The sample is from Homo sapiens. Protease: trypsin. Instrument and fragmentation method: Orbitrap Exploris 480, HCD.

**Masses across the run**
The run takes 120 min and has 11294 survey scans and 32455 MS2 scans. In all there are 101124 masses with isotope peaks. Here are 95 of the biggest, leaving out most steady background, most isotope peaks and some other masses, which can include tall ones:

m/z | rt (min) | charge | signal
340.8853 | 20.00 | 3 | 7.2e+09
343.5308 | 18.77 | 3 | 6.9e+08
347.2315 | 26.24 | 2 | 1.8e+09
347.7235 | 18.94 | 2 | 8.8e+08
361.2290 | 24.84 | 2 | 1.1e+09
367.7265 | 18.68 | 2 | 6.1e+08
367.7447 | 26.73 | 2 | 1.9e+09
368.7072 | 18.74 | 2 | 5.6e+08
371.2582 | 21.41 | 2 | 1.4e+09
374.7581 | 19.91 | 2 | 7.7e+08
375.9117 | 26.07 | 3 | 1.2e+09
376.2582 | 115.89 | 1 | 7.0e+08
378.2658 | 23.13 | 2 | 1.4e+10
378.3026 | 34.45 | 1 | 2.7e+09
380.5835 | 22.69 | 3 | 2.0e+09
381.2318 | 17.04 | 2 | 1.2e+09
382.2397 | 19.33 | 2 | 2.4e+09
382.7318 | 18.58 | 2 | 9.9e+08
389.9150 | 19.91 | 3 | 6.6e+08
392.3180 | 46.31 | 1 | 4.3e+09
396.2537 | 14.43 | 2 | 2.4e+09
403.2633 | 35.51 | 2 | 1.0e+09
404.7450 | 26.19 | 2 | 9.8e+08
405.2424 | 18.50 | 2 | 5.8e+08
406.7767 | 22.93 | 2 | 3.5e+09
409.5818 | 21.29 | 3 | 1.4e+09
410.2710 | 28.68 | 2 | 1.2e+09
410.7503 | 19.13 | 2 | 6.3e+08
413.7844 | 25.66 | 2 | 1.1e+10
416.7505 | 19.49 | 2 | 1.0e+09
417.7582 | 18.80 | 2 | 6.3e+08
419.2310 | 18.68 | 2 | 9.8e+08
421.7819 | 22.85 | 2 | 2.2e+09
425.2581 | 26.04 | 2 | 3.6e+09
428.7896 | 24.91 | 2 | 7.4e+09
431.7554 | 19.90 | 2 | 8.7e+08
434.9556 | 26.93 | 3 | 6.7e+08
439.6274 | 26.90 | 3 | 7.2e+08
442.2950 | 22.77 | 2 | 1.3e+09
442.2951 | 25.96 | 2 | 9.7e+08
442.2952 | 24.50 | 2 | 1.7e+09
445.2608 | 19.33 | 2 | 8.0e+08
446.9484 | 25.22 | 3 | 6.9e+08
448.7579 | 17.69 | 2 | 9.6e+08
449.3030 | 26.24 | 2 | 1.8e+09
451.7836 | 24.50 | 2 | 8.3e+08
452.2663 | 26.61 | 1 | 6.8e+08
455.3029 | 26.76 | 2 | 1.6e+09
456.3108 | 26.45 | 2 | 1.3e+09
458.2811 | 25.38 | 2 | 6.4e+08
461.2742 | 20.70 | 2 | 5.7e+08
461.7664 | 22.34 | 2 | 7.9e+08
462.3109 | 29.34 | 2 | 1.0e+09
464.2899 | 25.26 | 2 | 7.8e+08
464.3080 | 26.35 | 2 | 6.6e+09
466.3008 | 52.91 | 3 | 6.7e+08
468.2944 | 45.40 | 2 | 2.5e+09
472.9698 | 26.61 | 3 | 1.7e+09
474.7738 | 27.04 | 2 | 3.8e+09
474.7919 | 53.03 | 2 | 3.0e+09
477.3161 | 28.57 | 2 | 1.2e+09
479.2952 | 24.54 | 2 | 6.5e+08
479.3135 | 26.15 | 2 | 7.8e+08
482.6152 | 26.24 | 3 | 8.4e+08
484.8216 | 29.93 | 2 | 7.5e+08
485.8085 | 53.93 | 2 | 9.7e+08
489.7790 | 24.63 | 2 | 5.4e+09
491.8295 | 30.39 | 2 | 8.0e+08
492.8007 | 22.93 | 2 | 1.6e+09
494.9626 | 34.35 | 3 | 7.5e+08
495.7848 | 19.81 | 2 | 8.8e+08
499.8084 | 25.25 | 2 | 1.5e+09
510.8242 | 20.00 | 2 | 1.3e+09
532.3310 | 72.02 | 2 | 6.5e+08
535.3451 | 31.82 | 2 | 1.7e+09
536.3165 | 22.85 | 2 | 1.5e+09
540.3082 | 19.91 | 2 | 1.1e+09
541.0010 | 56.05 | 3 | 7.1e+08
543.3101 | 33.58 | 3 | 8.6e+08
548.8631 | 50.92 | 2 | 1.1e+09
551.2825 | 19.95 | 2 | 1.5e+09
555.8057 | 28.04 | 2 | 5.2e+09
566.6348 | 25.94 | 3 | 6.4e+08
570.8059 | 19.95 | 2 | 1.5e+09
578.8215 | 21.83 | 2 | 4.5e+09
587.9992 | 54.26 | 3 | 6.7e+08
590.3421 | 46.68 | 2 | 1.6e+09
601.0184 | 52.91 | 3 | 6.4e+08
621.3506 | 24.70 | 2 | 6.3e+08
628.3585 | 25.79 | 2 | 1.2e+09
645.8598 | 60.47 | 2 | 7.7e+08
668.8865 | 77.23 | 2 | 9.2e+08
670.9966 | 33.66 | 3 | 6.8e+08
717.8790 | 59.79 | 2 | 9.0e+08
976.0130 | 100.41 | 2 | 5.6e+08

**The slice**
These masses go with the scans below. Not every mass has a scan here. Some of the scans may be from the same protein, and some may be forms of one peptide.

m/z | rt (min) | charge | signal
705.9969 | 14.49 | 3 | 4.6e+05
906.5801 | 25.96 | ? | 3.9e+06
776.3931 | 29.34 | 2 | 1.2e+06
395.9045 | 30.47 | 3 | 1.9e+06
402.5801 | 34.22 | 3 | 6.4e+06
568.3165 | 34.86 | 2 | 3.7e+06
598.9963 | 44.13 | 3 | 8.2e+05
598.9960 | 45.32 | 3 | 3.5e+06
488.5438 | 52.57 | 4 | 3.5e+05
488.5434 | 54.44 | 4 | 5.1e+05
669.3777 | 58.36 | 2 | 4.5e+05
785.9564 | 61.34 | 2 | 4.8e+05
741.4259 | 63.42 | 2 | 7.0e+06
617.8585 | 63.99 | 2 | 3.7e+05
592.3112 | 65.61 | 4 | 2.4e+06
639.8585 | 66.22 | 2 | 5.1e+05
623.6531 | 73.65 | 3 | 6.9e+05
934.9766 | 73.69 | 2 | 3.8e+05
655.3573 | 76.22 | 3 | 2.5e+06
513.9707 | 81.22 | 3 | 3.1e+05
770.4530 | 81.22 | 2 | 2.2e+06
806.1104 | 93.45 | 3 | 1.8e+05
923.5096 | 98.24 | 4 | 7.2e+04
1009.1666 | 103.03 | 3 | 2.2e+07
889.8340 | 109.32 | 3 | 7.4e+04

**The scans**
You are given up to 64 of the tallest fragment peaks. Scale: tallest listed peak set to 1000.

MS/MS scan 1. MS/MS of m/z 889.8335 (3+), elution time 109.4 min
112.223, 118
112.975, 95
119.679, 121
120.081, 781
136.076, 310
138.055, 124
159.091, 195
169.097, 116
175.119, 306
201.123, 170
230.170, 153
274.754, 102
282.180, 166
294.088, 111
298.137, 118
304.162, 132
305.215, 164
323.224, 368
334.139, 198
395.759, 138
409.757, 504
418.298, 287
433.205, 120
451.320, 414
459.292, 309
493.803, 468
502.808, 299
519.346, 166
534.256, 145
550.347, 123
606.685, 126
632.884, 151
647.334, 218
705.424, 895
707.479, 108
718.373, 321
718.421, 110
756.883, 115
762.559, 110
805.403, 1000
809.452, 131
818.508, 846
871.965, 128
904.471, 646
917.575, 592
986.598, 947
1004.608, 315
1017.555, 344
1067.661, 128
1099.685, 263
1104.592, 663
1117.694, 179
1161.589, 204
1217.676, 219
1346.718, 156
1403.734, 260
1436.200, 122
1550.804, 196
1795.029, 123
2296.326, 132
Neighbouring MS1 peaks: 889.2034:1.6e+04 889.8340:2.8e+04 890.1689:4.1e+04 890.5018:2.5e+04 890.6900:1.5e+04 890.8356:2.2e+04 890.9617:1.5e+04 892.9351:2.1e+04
Proposed sequence: [+304.2071]-LTWLVSLFGELSLVSATLEER
How sure: very strong
Source protein: Biliverdin reductase A (BLVRA, P53004)
Peak labels: {"175.12": "y1", "304.16": "y2", "433.21": "y3", "647.33": "y5", "718.37": "y6", "805.40": "y7", "904.47": "y8", "1017.56": "y9", "1104.59": "y10", "1217.68": "y11", "1346.72": "y12", "1403.73": "y13", "1550.80": "y14", "418.30": "b1", "519.35": "b2", "705.42": "b3", "818.51": "b4", "917.58": "b5", "1004.61": "b6", "1117.69": "b7", "986.60": "b6-H2O", "1099.69": "b7-H2O", "201.12": "internal SL", "334.14": "internal FGE", "120.08": "F immonium", "159.09": "W immonium", "305.22": "cleaved tag"}

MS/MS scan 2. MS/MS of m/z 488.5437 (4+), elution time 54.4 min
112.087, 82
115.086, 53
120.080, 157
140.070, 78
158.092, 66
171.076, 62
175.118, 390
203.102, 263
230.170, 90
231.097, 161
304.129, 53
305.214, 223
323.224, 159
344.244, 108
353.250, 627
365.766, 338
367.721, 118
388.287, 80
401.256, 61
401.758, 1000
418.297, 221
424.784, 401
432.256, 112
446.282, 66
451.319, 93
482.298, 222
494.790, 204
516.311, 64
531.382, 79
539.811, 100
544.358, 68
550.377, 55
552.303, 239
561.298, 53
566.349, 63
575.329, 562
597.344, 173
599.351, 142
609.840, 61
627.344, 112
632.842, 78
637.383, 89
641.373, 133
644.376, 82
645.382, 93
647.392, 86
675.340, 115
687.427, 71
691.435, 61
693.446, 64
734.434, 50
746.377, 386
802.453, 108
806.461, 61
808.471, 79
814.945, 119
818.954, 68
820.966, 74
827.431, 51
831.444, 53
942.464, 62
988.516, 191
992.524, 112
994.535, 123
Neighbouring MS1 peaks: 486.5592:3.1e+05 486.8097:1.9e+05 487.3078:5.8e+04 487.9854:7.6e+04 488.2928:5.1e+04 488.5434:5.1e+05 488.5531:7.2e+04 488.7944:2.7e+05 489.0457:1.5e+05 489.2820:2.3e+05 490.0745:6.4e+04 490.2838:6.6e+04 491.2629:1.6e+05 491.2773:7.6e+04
Proposed sequence: [+304.2071]-LLRDADDLQK[+304.2071]R
How sure: very strong
Source protein: Apolipoprotein E (APOE, P02649)
Peak labels: {"175.12": "y1", "424.78": "y4 2+", "482.30": "y5 2+", "539.81": "y6 2+", "575.33": "y7 2+", "632.84": "y8 2+", "418.30": "b1", "531.38": "b2", "344.24": "b3 2+", "401.76": "b4 2+", "494.79": "b6 2+", "552.30": "b7 2+", "158.09": "y1-NH3", "112.09": "R-NH3 immonium", "305.21": "cleaved tag"}

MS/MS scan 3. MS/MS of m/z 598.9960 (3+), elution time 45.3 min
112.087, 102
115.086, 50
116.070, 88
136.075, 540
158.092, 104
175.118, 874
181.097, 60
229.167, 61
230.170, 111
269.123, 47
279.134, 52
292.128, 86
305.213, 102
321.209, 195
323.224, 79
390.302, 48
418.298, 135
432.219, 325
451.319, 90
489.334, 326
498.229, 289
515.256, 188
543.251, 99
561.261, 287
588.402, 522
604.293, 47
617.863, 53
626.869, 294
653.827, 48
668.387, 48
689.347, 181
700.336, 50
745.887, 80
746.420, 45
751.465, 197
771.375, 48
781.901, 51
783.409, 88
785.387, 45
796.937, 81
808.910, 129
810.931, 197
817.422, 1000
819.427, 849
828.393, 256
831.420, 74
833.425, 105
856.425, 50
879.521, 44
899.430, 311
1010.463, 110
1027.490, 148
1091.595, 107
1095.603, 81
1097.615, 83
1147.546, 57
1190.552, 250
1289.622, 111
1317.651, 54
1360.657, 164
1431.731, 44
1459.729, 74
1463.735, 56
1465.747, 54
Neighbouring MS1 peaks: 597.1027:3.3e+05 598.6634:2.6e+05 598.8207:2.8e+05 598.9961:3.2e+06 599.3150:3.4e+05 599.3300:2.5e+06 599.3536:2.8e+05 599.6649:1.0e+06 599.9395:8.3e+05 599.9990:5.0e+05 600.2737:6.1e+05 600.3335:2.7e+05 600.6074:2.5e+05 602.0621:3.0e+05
Proposed sequence: [+304.2071]-LAVYQAGAREGAER
How sure: very strong
Source protein: Apolipoprotein E (APOE, P02649)
Peak labels: {"175.12": "y1", "432.22": "y4", "561.26": "y5", "604.29": "y11 2+", "653.83": "y12 2+", "689.35": "y13 2+", "418.30": "b1", "489.33": "b2", "588.40": "b3", "751.47": "b4", "879.52": "b5", "617.86": "b9 2+", "746.42": "b12 2+", "810.93": "b13 2+", "158.09": "y1-NH3", "543.25": "y5-H2O", "700.34": "y6-NH3", "771.38": "y7-NH3", "828.39": "y8-NH3", "899.43": "y9-NH3", "1027.49": "y10-NH3", "1190.55": "y11-NH3", "1289.62": "y12-NH3", "1360.66": "y13-NH3", "390.30": "a1", "292.13": "internal YQ", "112.09": "R-NH3 immonium", "136.08": "Y immonium", "305.21": "cleaved tag"}

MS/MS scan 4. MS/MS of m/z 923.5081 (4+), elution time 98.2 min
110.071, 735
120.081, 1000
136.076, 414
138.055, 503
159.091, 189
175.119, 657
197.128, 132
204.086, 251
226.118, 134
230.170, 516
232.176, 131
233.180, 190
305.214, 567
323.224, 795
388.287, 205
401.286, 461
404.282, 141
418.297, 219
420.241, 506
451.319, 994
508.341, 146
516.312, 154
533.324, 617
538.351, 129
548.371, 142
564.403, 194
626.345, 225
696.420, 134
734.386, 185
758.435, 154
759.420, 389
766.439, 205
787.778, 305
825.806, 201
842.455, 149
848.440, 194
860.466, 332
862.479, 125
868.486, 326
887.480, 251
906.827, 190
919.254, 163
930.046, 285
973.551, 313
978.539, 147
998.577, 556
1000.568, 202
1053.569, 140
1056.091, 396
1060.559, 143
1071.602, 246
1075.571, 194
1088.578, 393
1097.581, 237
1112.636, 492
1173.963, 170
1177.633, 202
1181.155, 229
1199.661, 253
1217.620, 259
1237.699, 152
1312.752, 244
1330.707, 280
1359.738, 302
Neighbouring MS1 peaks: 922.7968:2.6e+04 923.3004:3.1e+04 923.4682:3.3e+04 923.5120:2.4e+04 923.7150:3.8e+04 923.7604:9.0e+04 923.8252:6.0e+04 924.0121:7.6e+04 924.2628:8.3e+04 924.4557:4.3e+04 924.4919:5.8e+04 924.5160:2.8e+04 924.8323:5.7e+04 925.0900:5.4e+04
Proposed sequence: no confident match

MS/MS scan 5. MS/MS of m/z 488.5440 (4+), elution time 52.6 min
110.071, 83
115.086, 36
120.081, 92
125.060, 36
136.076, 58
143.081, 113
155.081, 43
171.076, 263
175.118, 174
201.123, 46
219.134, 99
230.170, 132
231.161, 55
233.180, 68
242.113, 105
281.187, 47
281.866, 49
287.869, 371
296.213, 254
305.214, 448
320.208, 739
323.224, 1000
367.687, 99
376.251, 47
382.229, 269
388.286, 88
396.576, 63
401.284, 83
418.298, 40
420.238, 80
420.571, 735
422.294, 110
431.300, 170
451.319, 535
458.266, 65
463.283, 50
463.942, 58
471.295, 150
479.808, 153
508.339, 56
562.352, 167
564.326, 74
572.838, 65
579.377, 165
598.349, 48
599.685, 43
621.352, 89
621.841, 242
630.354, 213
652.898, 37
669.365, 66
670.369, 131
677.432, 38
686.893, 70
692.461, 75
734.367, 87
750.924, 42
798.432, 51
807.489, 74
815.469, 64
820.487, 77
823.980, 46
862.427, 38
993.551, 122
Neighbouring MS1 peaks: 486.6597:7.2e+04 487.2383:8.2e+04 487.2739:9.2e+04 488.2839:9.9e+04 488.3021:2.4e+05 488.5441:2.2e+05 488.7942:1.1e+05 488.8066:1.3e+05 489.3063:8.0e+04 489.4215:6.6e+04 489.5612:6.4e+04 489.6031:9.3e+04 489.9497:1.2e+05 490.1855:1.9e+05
Proposed sequence: [+304.2071]-RLLRDADDLQK[+304.2071]
How sure: strong
Source protein: Apolipoprotein E (APOE, P02649)
Peak labels: {"451.32": "y1", "579.38": "y2", "692.46": "y3", "807.49": "y4", "993.55": "y6", "231.16": "b1 2+", "422.29": "b4 2+", "281.87": "b4 3+", "479.81": "b5 2+", "320.21": "b5 3+", "572.84": "b7 2+", "382.23": "b7 3+", "630.35": "b8 2+", "420.57": "b8 3+", "686.89": "b9 2+", "458.27": "b9 3+", "750.92": "b10 2+", "562.35": "y2-NH3", "471.30": "b5-NH3 2+", "564.33": "b7-NH3 2+", "621.35": "b8-H2O 2+", "621.84": "b8-NH3 2+", "305.21": "cleaved tag"}

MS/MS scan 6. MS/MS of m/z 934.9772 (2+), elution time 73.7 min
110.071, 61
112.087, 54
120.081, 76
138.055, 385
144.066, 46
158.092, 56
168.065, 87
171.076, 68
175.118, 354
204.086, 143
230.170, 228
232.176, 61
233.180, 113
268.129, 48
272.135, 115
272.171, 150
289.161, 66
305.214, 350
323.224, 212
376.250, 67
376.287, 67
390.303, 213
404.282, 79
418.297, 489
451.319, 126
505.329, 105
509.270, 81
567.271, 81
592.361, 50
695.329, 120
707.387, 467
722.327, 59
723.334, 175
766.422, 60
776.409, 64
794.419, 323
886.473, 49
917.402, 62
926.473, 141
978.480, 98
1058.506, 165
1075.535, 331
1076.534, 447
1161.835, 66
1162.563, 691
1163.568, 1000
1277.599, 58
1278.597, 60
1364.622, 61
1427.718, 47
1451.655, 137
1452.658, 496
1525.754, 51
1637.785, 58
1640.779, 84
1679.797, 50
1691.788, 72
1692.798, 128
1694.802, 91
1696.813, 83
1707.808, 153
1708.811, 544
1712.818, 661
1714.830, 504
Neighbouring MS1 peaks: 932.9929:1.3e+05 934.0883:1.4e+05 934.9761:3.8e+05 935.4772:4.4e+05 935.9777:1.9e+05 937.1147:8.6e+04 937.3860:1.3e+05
Proposed sequence: [+304.2071]-ISSDSPPSVQFMNR
How sure: very strong
Source protein: C-X-C motif chemokine 16 (CXCL16, Q9H2A7)
Peak labels: {"175.12": "y1", "289.16": "y2", "567.27": "y4", "695.33": "y5", "978.48": "y8", "1075.54": "y9", "1162.56": "y10", "1277.60": "y11", "1364.62": "y12", "1451.66": "y13", "418.30": "b1", "505.33": "b2", "592.36": "b3", "707.39": "b4", "794.42": "b5", "158.09": "y1-NH3", "272.14": "y2-NH3", "1058.51": "y9-NH3", "776.41": "b5-H2O", "390.30": "a1", "766.42": "a5", "509.27": "internal PPSVQ", "112.09": "R-NH3 immonium", "120.08": "F immonium", "305.21": "cleaved tag", "1278.60": "y11 iso1"}

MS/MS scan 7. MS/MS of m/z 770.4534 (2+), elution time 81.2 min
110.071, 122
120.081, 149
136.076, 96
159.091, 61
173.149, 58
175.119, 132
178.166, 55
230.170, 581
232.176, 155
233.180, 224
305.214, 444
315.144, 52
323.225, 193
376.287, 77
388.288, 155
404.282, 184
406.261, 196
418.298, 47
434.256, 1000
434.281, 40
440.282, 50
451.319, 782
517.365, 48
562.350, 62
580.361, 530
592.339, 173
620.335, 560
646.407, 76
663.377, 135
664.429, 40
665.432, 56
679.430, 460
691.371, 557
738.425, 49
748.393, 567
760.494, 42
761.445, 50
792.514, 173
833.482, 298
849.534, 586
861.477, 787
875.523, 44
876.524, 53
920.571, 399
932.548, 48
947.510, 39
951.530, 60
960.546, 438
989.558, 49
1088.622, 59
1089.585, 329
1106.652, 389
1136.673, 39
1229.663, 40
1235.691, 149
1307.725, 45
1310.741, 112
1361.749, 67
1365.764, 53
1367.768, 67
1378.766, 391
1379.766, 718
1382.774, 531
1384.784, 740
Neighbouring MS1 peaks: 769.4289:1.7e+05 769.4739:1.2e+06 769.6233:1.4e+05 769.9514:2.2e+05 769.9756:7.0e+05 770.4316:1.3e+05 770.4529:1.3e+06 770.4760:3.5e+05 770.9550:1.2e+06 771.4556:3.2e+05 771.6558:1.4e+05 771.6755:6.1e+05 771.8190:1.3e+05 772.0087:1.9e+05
Proposed sequence: [+304.2071]-Q[+0.9840]WAGLVEK[+304.2071]
How sure: very strong
Source protein: Apolipoprotein E (APOE, P02649)
Peak labels: {"451.32": "y1", "580.36": "y2", "679.43": "y3", "792.51": "y4", "849.53": "y5", "920.57": "y6", "1106.65": "y7", "434.26": "b1", "620.34": "b2", "691.37": "b3", "748.39": "b4", "861.48": "b5", "960.55": "b6", "1089.59": "b7", "562.35": "y2-H2O", "406.26": "a1", "592.34": "a2", "663.38": "a3", "833.48": "a5", "932.55": "a6", "761.45": "precursor-H2O 2+", "315.14": "internal WAG", "159.09": "W immonium", "305.21": "cleaved tag"}

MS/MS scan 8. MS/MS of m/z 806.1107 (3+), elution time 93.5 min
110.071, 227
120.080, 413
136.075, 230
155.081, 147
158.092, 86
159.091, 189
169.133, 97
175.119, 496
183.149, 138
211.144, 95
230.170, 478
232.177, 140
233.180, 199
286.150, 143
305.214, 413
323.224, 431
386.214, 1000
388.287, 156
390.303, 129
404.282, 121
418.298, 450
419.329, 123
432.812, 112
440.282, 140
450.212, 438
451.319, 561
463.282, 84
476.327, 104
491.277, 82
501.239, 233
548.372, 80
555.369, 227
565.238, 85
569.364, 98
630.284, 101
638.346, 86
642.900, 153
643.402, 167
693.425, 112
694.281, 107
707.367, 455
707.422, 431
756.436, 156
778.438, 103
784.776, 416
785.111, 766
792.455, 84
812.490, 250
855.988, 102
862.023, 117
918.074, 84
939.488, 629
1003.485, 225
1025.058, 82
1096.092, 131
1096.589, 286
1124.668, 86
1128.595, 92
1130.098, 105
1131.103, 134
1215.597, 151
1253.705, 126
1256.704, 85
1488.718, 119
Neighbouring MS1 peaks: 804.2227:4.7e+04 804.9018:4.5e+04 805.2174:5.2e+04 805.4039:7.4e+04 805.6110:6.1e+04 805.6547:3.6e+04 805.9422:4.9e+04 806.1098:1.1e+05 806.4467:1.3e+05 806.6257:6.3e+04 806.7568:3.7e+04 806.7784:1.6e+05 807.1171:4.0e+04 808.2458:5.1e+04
Proposed sequence: none found

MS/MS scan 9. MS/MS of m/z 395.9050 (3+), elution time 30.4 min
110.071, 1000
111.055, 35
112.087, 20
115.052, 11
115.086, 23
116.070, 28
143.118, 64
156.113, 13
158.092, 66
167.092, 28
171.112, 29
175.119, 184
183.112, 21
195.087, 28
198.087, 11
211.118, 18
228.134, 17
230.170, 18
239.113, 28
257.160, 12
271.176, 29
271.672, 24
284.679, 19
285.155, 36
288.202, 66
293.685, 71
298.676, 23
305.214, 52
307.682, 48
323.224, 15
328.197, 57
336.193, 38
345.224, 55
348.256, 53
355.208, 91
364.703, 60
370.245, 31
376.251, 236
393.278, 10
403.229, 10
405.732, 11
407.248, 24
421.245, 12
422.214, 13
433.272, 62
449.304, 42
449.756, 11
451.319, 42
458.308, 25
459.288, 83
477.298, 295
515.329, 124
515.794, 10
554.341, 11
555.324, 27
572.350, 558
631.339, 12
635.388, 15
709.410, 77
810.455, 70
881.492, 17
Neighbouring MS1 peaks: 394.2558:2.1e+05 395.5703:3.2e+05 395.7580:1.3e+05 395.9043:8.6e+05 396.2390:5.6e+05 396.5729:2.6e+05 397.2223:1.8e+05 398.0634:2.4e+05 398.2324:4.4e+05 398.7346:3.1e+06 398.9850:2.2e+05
Proposed sequence: [+304.2071]-ATHGGLGLR
How sure: very strong
Source protein: Neuropilin-1 (NRP1, O14786)
Peak labels: {"175.12": "y1", "288.20": "y2", "345.22": "y3", "458.31": "y4", "515.33": "y5", "572.35": "y6", "709.41": "y7", "355.21": "y7 2+", "810.46": "y8", "405.73": "y8 2+", "376.25": "b1", "477.30": "b2", "307.68": "b3 2+", "336.19": "b4 2+", "364.70": "b5 2+", "421.25": "b6 2+", "449.76": "b7 2+", "158.09": "y1-NH3", "271.18": "y2-NH3", "328.20": "y3-NH3", "555.32": "y6-NH3", "459.29": "b2-H2O", "298.68": "b3-H2O 2+", "348.26": "a1", "449.30": "a2", "115.05": "internal GG", "143.12": "internal GL-CO", "167.09": "internal HG-CO", "171.11": "internal GL", "195.09": "internal HG", "211.12": "internal TH-CO", "228.13": "internal GGL", "239.11": "internal TH", "285.16": "internal GGLG", "110.07": "H immonium", "112.09": "R-NH3 immonium", "305.21": "cleaved tag"}

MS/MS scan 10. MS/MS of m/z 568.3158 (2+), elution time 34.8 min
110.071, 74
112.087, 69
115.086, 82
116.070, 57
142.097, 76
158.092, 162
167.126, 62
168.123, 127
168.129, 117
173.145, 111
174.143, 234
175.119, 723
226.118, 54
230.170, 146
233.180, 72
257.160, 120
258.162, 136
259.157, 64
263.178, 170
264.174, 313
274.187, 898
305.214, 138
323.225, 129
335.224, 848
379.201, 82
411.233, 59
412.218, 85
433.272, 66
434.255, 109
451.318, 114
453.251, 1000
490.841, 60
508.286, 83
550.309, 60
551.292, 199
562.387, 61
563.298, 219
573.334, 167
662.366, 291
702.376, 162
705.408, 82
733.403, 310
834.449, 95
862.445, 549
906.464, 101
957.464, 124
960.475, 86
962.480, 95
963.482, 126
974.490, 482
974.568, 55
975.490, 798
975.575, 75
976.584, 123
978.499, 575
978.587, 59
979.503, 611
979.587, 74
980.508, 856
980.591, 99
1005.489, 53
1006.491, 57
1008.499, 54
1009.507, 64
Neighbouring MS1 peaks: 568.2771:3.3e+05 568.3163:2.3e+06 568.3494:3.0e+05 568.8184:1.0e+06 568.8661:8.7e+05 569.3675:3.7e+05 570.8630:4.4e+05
Proposed sequence: [+304.2071]-EQ[+0.9840]VAEVR
How sure: very strong
Source protein: Apolipoprotein E (APOE, P02649)
Peak labels: {"175.12": "y1", "274.19": "y2", "573.33": "y5", "702.38": "y6", "434.26": "b1", "563.30": "b2", "662.37": "b3", "733.40": "b4", "862.45": "b5", "158.09": "y1-NH3", "257.16": "y2-NH3", "705.41": "a4", "834.45": "a5", "112.09": "R-NH3 immonium", "305.21": "cleaved tag"}

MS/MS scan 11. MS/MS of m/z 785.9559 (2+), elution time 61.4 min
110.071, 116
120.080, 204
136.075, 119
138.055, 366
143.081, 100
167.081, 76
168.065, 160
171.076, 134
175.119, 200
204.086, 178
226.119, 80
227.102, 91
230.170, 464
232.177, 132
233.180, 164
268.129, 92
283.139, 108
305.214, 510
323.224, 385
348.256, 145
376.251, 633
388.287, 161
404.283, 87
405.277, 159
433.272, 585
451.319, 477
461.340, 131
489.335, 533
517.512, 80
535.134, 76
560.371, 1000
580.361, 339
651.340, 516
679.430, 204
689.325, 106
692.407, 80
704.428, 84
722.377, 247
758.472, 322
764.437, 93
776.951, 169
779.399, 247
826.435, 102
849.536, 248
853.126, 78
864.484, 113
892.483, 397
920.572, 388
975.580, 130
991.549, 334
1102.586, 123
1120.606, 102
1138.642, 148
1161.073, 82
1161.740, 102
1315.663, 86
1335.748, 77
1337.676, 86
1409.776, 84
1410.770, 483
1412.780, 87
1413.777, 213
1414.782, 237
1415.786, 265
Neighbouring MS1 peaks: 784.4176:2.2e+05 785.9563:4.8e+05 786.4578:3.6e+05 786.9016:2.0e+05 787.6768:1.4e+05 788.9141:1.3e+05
Against scan 7, this peptide measures about 31.01 Da heavier. Shared peaks include that scan's y1, y2, y3, y5 and y6. Moved by the same mass: that scan's b2 to 651.34, b3 to 722.38, b4 to 779.40, b5 to 892.48, b6 to 991.55.
Proposed sequence: [+304.2071]-QW[+31.9898]AGLVEK[+304.2071]
How sure: strong
Source protein: Apolipoprotein E (APOE, P02649)
Peak labels: {"451.32": "y1", "580.36": "y2", "679.43": "y3", "849.54": "y5", "920.57": "y6", "1138.64": "y7", "433.27": "b1", "651.34": "b2", "722.38": "b3", "779.40": "b4", "892.48": "b5", "991.55": "b6", "1102.59": "b7-H2O", "405.28": "a1", "864.48": "a5", "776.95": "precursor-H2O 2+", "305.21": "cleaved tag"}

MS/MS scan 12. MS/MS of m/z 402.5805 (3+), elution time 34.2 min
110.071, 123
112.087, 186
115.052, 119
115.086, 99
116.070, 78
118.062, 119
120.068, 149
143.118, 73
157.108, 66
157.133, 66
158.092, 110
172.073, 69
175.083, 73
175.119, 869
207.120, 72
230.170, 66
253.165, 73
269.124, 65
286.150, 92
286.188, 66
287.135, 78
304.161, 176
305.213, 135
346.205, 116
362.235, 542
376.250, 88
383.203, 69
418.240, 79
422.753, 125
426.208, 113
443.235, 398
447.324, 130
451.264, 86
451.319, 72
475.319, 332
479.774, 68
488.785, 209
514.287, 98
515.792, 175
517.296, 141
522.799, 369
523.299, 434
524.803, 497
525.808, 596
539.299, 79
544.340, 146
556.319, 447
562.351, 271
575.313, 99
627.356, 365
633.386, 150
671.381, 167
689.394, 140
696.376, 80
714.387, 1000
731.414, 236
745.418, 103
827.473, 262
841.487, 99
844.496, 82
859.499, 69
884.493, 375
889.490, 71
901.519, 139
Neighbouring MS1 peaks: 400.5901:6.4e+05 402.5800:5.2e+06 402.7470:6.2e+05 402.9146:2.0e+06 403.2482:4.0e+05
Proposed sequence: [+304.2071]-GLSAIRER
How sure: very strong
Source protein: Apolipoprotein E (APOE, P02649)
Peak labels: {"175.12": "y1", "304.16": "y2", "731.41": "y6", "844.50": "y7", "422.75": "y7 2+", "362.24": "b1", "475.32": "b2", "562.35": "b3", "633.39": "b4", "157.11": "y1-H2O", "158.09": "y1-NH3", "286.15": "y2-H2O", "287.14": "y2-NH3", "443.24": "y3-NH3", "556.32": "y4-NH3", "627.36": "y5-NH3", "714.39": "y6-NH3", "827.47": "y7-NH3", "544.34": "b3-H2O", "447.32": "a2", "112.09": "R-NH3 immonium", "305.21": "cleaved tag"}

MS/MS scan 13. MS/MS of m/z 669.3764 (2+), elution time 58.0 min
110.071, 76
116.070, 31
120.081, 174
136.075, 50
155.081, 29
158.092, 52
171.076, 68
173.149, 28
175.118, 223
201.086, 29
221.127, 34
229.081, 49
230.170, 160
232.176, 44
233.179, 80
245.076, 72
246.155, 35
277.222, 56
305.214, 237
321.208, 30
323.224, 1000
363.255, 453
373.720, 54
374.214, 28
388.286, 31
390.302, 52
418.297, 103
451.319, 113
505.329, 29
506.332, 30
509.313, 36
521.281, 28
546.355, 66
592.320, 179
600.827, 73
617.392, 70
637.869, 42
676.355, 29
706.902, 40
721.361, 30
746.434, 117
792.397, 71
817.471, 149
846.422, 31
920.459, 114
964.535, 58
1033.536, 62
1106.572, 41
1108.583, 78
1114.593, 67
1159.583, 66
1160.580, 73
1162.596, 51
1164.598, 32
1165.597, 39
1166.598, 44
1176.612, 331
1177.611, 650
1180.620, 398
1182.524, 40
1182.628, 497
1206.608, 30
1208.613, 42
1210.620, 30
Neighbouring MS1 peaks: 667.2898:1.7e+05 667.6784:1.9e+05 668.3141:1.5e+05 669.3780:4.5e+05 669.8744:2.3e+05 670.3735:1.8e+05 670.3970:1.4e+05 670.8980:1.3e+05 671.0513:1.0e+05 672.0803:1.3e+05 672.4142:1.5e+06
Proposed sequence: [+304.2071]-LQAEAFQAR
How sure: very strong
Source protein: Apolipoprotein E (APOE, P02649)
Peak labels: {"175.12": "y1", "246.16": "y2", "374.21": "y3", "521.28": "y4", "592.32": "y5", "721.36": "y6", "792.40": "y7", "920.46": "y8", "418.30": "b1", "546.36": "b2", "617.39": "b3", "746.43": "b4", "817.47": "b5", "964.54": "b6", "158.09": "y1-NH3", "390.30": "a1", "120.08": "F immonium", "305.21": "cleaved tag"}

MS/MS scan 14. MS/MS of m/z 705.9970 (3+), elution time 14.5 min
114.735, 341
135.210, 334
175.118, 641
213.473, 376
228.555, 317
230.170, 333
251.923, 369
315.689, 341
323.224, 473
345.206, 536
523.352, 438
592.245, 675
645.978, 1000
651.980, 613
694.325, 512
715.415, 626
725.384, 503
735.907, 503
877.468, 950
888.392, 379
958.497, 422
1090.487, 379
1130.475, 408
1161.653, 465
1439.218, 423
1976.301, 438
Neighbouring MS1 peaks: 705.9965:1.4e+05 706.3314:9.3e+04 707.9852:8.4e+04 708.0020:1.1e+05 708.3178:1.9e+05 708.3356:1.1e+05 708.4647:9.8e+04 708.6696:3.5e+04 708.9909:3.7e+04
Proposed sequence: unidentified

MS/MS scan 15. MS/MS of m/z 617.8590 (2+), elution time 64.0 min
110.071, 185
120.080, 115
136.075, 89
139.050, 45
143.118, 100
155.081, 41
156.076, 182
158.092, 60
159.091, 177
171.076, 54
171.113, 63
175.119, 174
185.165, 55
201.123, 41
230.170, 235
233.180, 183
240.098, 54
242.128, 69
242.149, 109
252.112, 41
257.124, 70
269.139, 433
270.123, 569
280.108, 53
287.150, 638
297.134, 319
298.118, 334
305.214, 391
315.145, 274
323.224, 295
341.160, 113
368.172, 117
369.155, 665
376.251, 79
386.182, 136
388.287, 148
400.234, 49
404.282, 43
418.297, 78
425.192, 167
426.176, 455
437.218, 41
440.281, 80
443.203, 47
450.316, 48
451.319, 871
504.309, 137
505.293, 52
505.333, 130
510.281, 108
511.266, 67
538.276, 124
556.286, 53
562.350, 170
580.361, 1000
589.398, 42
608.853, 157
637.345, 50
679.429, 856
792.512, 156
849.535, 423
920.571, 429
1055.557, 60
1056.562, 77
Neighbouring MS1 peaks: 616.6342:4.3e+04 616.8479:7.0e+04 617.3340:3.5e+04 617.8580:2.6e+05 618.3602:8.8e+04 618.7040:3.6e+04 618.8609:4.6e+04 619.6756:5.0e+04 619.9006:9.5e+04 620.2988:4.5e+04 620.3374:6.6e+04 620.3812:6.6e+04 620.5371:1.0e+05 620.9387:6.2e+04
Against scan 7, this peptide measures about 305.19 Da lighter. Shared peaks include that scan's y1, y2, y3, y4, y5 and y6. Shifted by that mass: that scan's b2 to 315.15, b3 to 386.18, b4 to 443.20, b5 to 556.29.
Proposed sequence: QWAGLVEK[+304.2071]
How sure: very strong
Source protein: Apolipoprotein E (APOE, P02649)
Peak labels: {"451.32": "y1", "580.36": "y2", "679.43": "y3", "792.51": "y4", "849.54": "y5", "920.57": "y6", "315.15": "b2", "386.18": "b3", "443.20": "b4", "556.29": "b5", "562.35": "y2-H2O", "297.13": "b2-H2O", "298.12": "b2-NH3", "368.17": "b3-H2O", "369.16": "b3-NH3", "425.19": "b4-H2O", "426.18": "b4-NH3", "538.28": "b5-H2O", "637.35": "b6-H2O", "287.15": "a2", "608.85": "precursor-H2O 2+", "143.12": "internal GL-CO", "171.11": "internal GL", "242.15": "internal AGL", "159.09": "W immonium", "305.21": "cleaved tag"}

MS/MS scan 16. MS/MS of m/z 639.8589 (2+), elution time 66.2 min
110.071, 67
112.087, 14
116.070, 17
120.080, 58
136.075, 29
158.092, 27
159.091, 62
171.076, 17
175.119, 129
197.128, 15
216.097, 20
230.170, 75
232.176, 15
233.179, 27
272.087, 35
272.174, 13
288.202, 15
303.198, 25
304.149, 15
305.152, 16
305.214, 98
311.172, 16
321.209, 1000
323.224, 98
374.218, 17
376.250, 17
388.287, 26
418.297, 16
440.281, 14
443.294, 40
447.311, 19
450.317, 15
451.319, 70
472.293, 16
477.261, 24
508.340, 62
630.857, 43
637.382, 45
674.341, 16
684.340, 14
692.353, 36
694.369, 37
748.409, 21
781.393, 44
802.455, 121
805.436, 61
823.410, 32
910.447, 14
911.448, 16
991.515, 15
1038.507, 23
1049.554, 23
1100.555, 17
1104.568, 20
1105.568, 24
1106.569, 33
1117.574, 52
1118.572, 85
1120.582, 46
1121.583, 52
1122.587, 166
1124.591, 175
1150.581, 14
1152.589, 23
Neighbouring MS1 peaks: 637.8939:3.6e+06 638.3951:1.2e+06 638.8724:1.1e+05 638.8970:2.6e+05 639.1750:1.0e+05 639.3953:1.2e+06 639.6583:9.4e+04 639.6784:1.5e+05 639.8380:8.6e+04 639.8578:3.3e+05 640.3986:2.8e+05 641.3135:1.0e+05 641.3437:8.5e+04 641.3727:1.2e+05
Proposed sequence: [+304.2071]-GDQSLWIR
How sure: very strong
Source protein: Netrin-1 (NTN1, O95631)
Peak labels: {"175.12": "y1", "288.20": "y2", "802.46": "y6", "477.26": "b2", "692.35": "b4", "805.44": "b5", "991.52": "b6", "158.09": "y1-NH3", "674.34": "b4-H2O", "630.86": "precursor-H2O 2+", "112.09": "R-NH3 immonium", "159.09": "W immonium", "305.21": "cleaved tag"}

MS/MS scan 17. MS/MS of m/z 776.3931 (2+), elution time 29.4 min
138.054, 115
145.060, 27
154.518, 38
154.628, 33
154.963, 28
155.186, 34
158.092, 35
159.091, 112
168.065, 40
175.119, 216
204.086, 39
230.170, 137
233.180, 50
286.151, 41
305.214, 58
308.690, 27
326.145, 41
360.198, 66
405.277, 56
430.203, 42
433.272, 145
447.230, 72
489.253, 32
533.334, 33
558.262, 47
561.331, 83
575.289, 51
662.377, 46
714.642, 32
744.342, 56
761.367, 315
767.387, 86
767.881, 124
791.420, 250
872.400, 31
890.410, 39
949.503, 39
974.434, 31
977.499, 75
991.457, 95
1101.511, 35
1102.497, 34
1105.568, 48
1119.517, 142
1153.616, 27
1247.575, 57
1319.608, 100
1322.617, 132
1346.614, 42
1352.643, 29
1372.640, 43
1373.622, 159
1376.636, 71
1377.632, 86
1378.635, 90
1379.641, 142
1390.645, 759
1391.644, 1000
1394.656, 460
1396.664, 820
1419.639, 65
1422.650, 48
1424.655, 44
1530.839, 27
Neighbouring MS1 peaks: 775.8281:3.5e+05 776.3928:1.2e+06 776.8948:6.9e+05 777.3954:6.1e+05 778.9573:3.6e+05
Proposed sequence: [+304.2071]-QQTEWQSGQR
How sure: very strong
Source protein: Apolipoprotein E (APOE, P02649)
Peak labels: {"175.12": "y1", "360.20": "y3", "447.23": "y4", "575.29": "y5", "761.37": "y6", "890.41": "y7", "991.46": "y8", "1119.52": "y9", "433.27": "b1", "561.33": "b2", "662.38": "b3", "791.42": "b4", "977.50": "b5", "158.09": "y1-NH3", "286.15": "y2-NH3", "430.20": "y4-NH3", "558.26": "y5-NH3", "744.34": "y6-NH3", "872.40": "y7-H2O", "974.43": "y8-NH3", "1101.51": "y9-H2O", "1102.50": "y9-NH3", "405.28": "a1", "533.33": "a2", "949.50": "a5", "767.39": "precursor-H2O 2+", "767.88": "precursor-NH3 2+", "159.09": "W immonium", "305.21": "cleaved tag"}

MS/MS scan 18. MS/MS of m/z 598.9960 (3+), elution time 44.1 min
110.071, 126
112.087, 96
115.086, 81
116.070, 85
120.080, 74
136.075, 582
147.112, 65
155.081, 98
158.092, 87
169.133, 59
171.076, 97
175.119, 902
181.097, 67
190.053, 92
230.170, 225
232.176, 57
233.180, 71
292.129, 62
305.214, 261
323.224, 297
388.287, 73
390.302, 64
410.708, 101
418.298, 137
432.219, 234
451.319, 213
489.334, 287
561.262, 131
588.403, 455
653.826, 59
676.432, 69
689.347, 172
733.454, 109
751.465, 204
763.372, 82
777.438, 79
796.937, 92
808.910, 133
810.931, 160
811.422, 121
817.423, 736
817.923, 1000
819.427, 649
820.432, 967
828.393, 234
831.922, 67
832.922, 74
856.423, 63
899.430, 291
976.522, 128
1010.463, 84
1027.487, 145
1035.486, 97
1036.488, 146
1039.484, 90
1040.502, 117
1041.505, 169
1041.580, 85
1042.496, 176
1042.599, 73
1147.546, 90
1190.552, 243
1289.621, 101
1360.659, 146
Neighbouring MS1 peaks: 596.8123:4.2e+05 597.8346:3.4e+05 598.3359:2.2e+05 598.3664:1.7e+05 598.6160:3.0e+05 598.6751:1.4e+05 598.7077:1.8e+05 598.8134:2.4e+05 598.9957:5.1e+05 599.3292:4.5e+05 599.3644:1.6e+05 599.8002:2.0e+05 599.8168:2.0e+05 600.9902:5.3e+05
Same precursor as scan 3. Shared peaks include scan 3's b3, b4, b13 2+, y1, y4, y5, y12 2+ and y13 2+.
Proposed sequence: [+304.2071]-LAVYQAGAREGAER
How sure: very strong
Source protein: Apolipoprotein E (APOE, P02649)
Peak labels: {"175.12": "y1", "432.22": "y4", "561.26": "y5", "653.83": "y12 2+", "689.35": "y13 2+", "418.30": "b1", "489.33": "b2", "588.40": "b3", "751.47": "b4", "810.93": "b13 2+", "158.09": "y1-NH3", "828.39": "y8-NH3", "899.43": "y9-NH3", "1027.49": "y10-NH3", "1190.55": "y11-NH3", "1289.62": "y12-NH3", "1360.66": "y13-NH3", "733.45": "b4-H2O", "390.30": "a1", "112.09": "R-NH3 immonium", "136.08": "Y immonium", "305.21": "cleaved tag"}

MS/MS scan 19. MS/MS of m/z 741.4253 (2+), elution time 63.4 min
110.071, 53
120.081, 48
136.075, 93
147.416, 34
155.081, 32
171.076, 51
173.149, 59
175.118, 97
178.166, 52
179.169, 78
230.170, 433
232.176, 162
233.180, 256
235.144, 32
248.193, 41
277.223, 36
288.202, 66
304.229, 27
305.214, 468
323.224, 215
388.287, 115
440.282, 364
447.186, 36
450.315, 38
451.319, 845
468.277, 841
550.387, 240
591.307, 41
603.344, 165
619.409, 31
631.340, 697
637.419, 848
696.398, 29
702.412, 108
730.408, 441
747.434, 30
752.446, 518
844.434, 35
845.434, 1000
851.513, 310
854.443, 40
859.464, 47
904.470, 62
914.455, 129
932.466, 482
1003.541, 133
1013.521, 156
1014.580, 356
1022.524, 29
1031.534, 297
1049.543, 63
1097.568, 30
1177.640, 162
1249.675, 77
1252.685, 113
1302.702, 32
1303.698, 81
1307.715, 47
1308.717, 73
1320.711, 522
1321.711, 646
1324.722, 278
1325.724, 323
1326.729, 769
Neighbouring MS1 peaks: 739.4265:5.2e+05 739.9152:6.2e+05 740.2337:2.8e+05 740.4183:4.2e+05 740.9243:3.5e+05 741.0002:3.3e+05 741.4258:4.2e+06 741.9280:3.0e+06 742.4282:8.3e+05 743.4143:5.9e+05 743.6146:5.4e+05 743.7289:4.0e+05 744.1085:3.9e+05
Proposed sequence: [+304.2071]-YYVDSVK[+304.2071]
How sure: very strong
Source protein: Immunoglobulin heavy variable 3-7 (IGHV3-7, P01780)
Peak labels: {"451.32": "y1", "550.39": "y2", "637.42": "y3", "752.45": "y4", "851.51": "y5", "1014.58": "y6", "468.28": "b1", "631.34": "b2", "730.41": "b3", "845.43": "b4", "932.47": "b5", "1031.53": "b6", "619.41": "y3-H2O", "914.46": "b5-H2O", "1013.52": "b6-H2O", "440.28": "a1", "603.34": "a2", "702.41": "a3", "904.47": "a5", "1003.54": "a6", "136.08": "Y immonium", "305.21": "cleaved tag"}

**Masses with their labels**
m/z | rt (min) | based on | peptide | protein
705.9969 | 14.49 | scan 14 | not assigned | -
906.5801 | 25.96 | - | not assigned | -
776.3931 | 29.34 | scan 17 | [+304.2071]-QQTEWQSGQR | APOE
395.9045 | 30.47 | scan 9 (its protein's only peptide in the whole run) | [+304.2071]-ATHGGLGLR | NRP1 (rests on one peptide)
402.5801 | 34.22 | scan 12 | [+304.2071]-GLSAIRER | APOE
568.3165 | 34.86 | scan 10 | [+304.2071]-EQ[+0.9840]VAEVR | APOE
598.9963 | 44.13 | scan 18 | [+304.2071]-LAVYQAGAREGAER | APOE
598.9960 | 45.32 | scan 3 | [+304.2071]-LAVYQAGAREGAER | APOE
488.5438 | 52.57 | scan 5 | [+304.2071]-RLLRDADDLQK[+304.2071] | APOE
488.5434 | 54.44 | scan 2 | [+304.2071]-LLRDADDLQK[+304.2071]R | APOE
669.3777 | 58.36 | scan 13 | [+304.2071]-LQAEAFQAR | APOE
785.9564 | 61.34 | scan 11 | [+304.2071]-QW[+31.9898]AGLVEK[+304.2071] | APOE
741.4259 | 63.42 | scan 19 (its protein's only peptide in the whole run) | [+304.2071]-YYVDSVK[+304.2071] | IGHV3-7 (rests on one peptide)
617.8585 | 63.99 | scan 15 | QWAGLVEK[+304.2071] | APOE
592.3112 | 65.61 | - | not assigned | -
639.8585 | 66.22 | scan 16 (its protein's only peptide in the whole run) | [+304.2071]-GDQSLWIR | NTN1 (rests on one peptide)
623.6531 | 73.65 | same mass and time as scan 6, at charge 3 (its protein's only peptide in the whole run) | [+304.2071]-ISSDSPPSVQFMNR | CXCL16 (rests on one peptide)
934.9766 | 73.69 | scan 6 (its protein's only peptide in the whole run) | [+304.2071]-ISSDSPPSVQFMNR | CXCL16 (rests on one peptide)
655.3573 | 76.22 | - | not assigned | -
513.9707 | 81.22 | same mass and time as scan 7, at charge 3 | [+304.2071]-Q[+0.9840]WAGLVEK[+304.2071] | APOE
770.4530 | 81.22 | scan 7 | [+304.2071]-Q[+0.9840]WAGLVEK[+304.2071] | APOE
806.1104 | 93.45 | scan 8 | not assigned | -
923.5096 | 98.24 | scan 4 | not assigned | -
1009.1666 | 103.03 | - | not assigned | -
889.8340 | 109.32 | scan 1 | [+304.2071]-LTWLVSLFGELSLVSATLEER | BLVRA

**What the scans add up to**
- Scans 2, 3, 5, 7, 10, 11, 12, 13, 15, 17 and 18: 8 peptides of Apolipoprotein E (APOE, P02649). These scans cover residues 34-43, 165-198, 252-258, 270-278 and 293-300 of its 317 residues.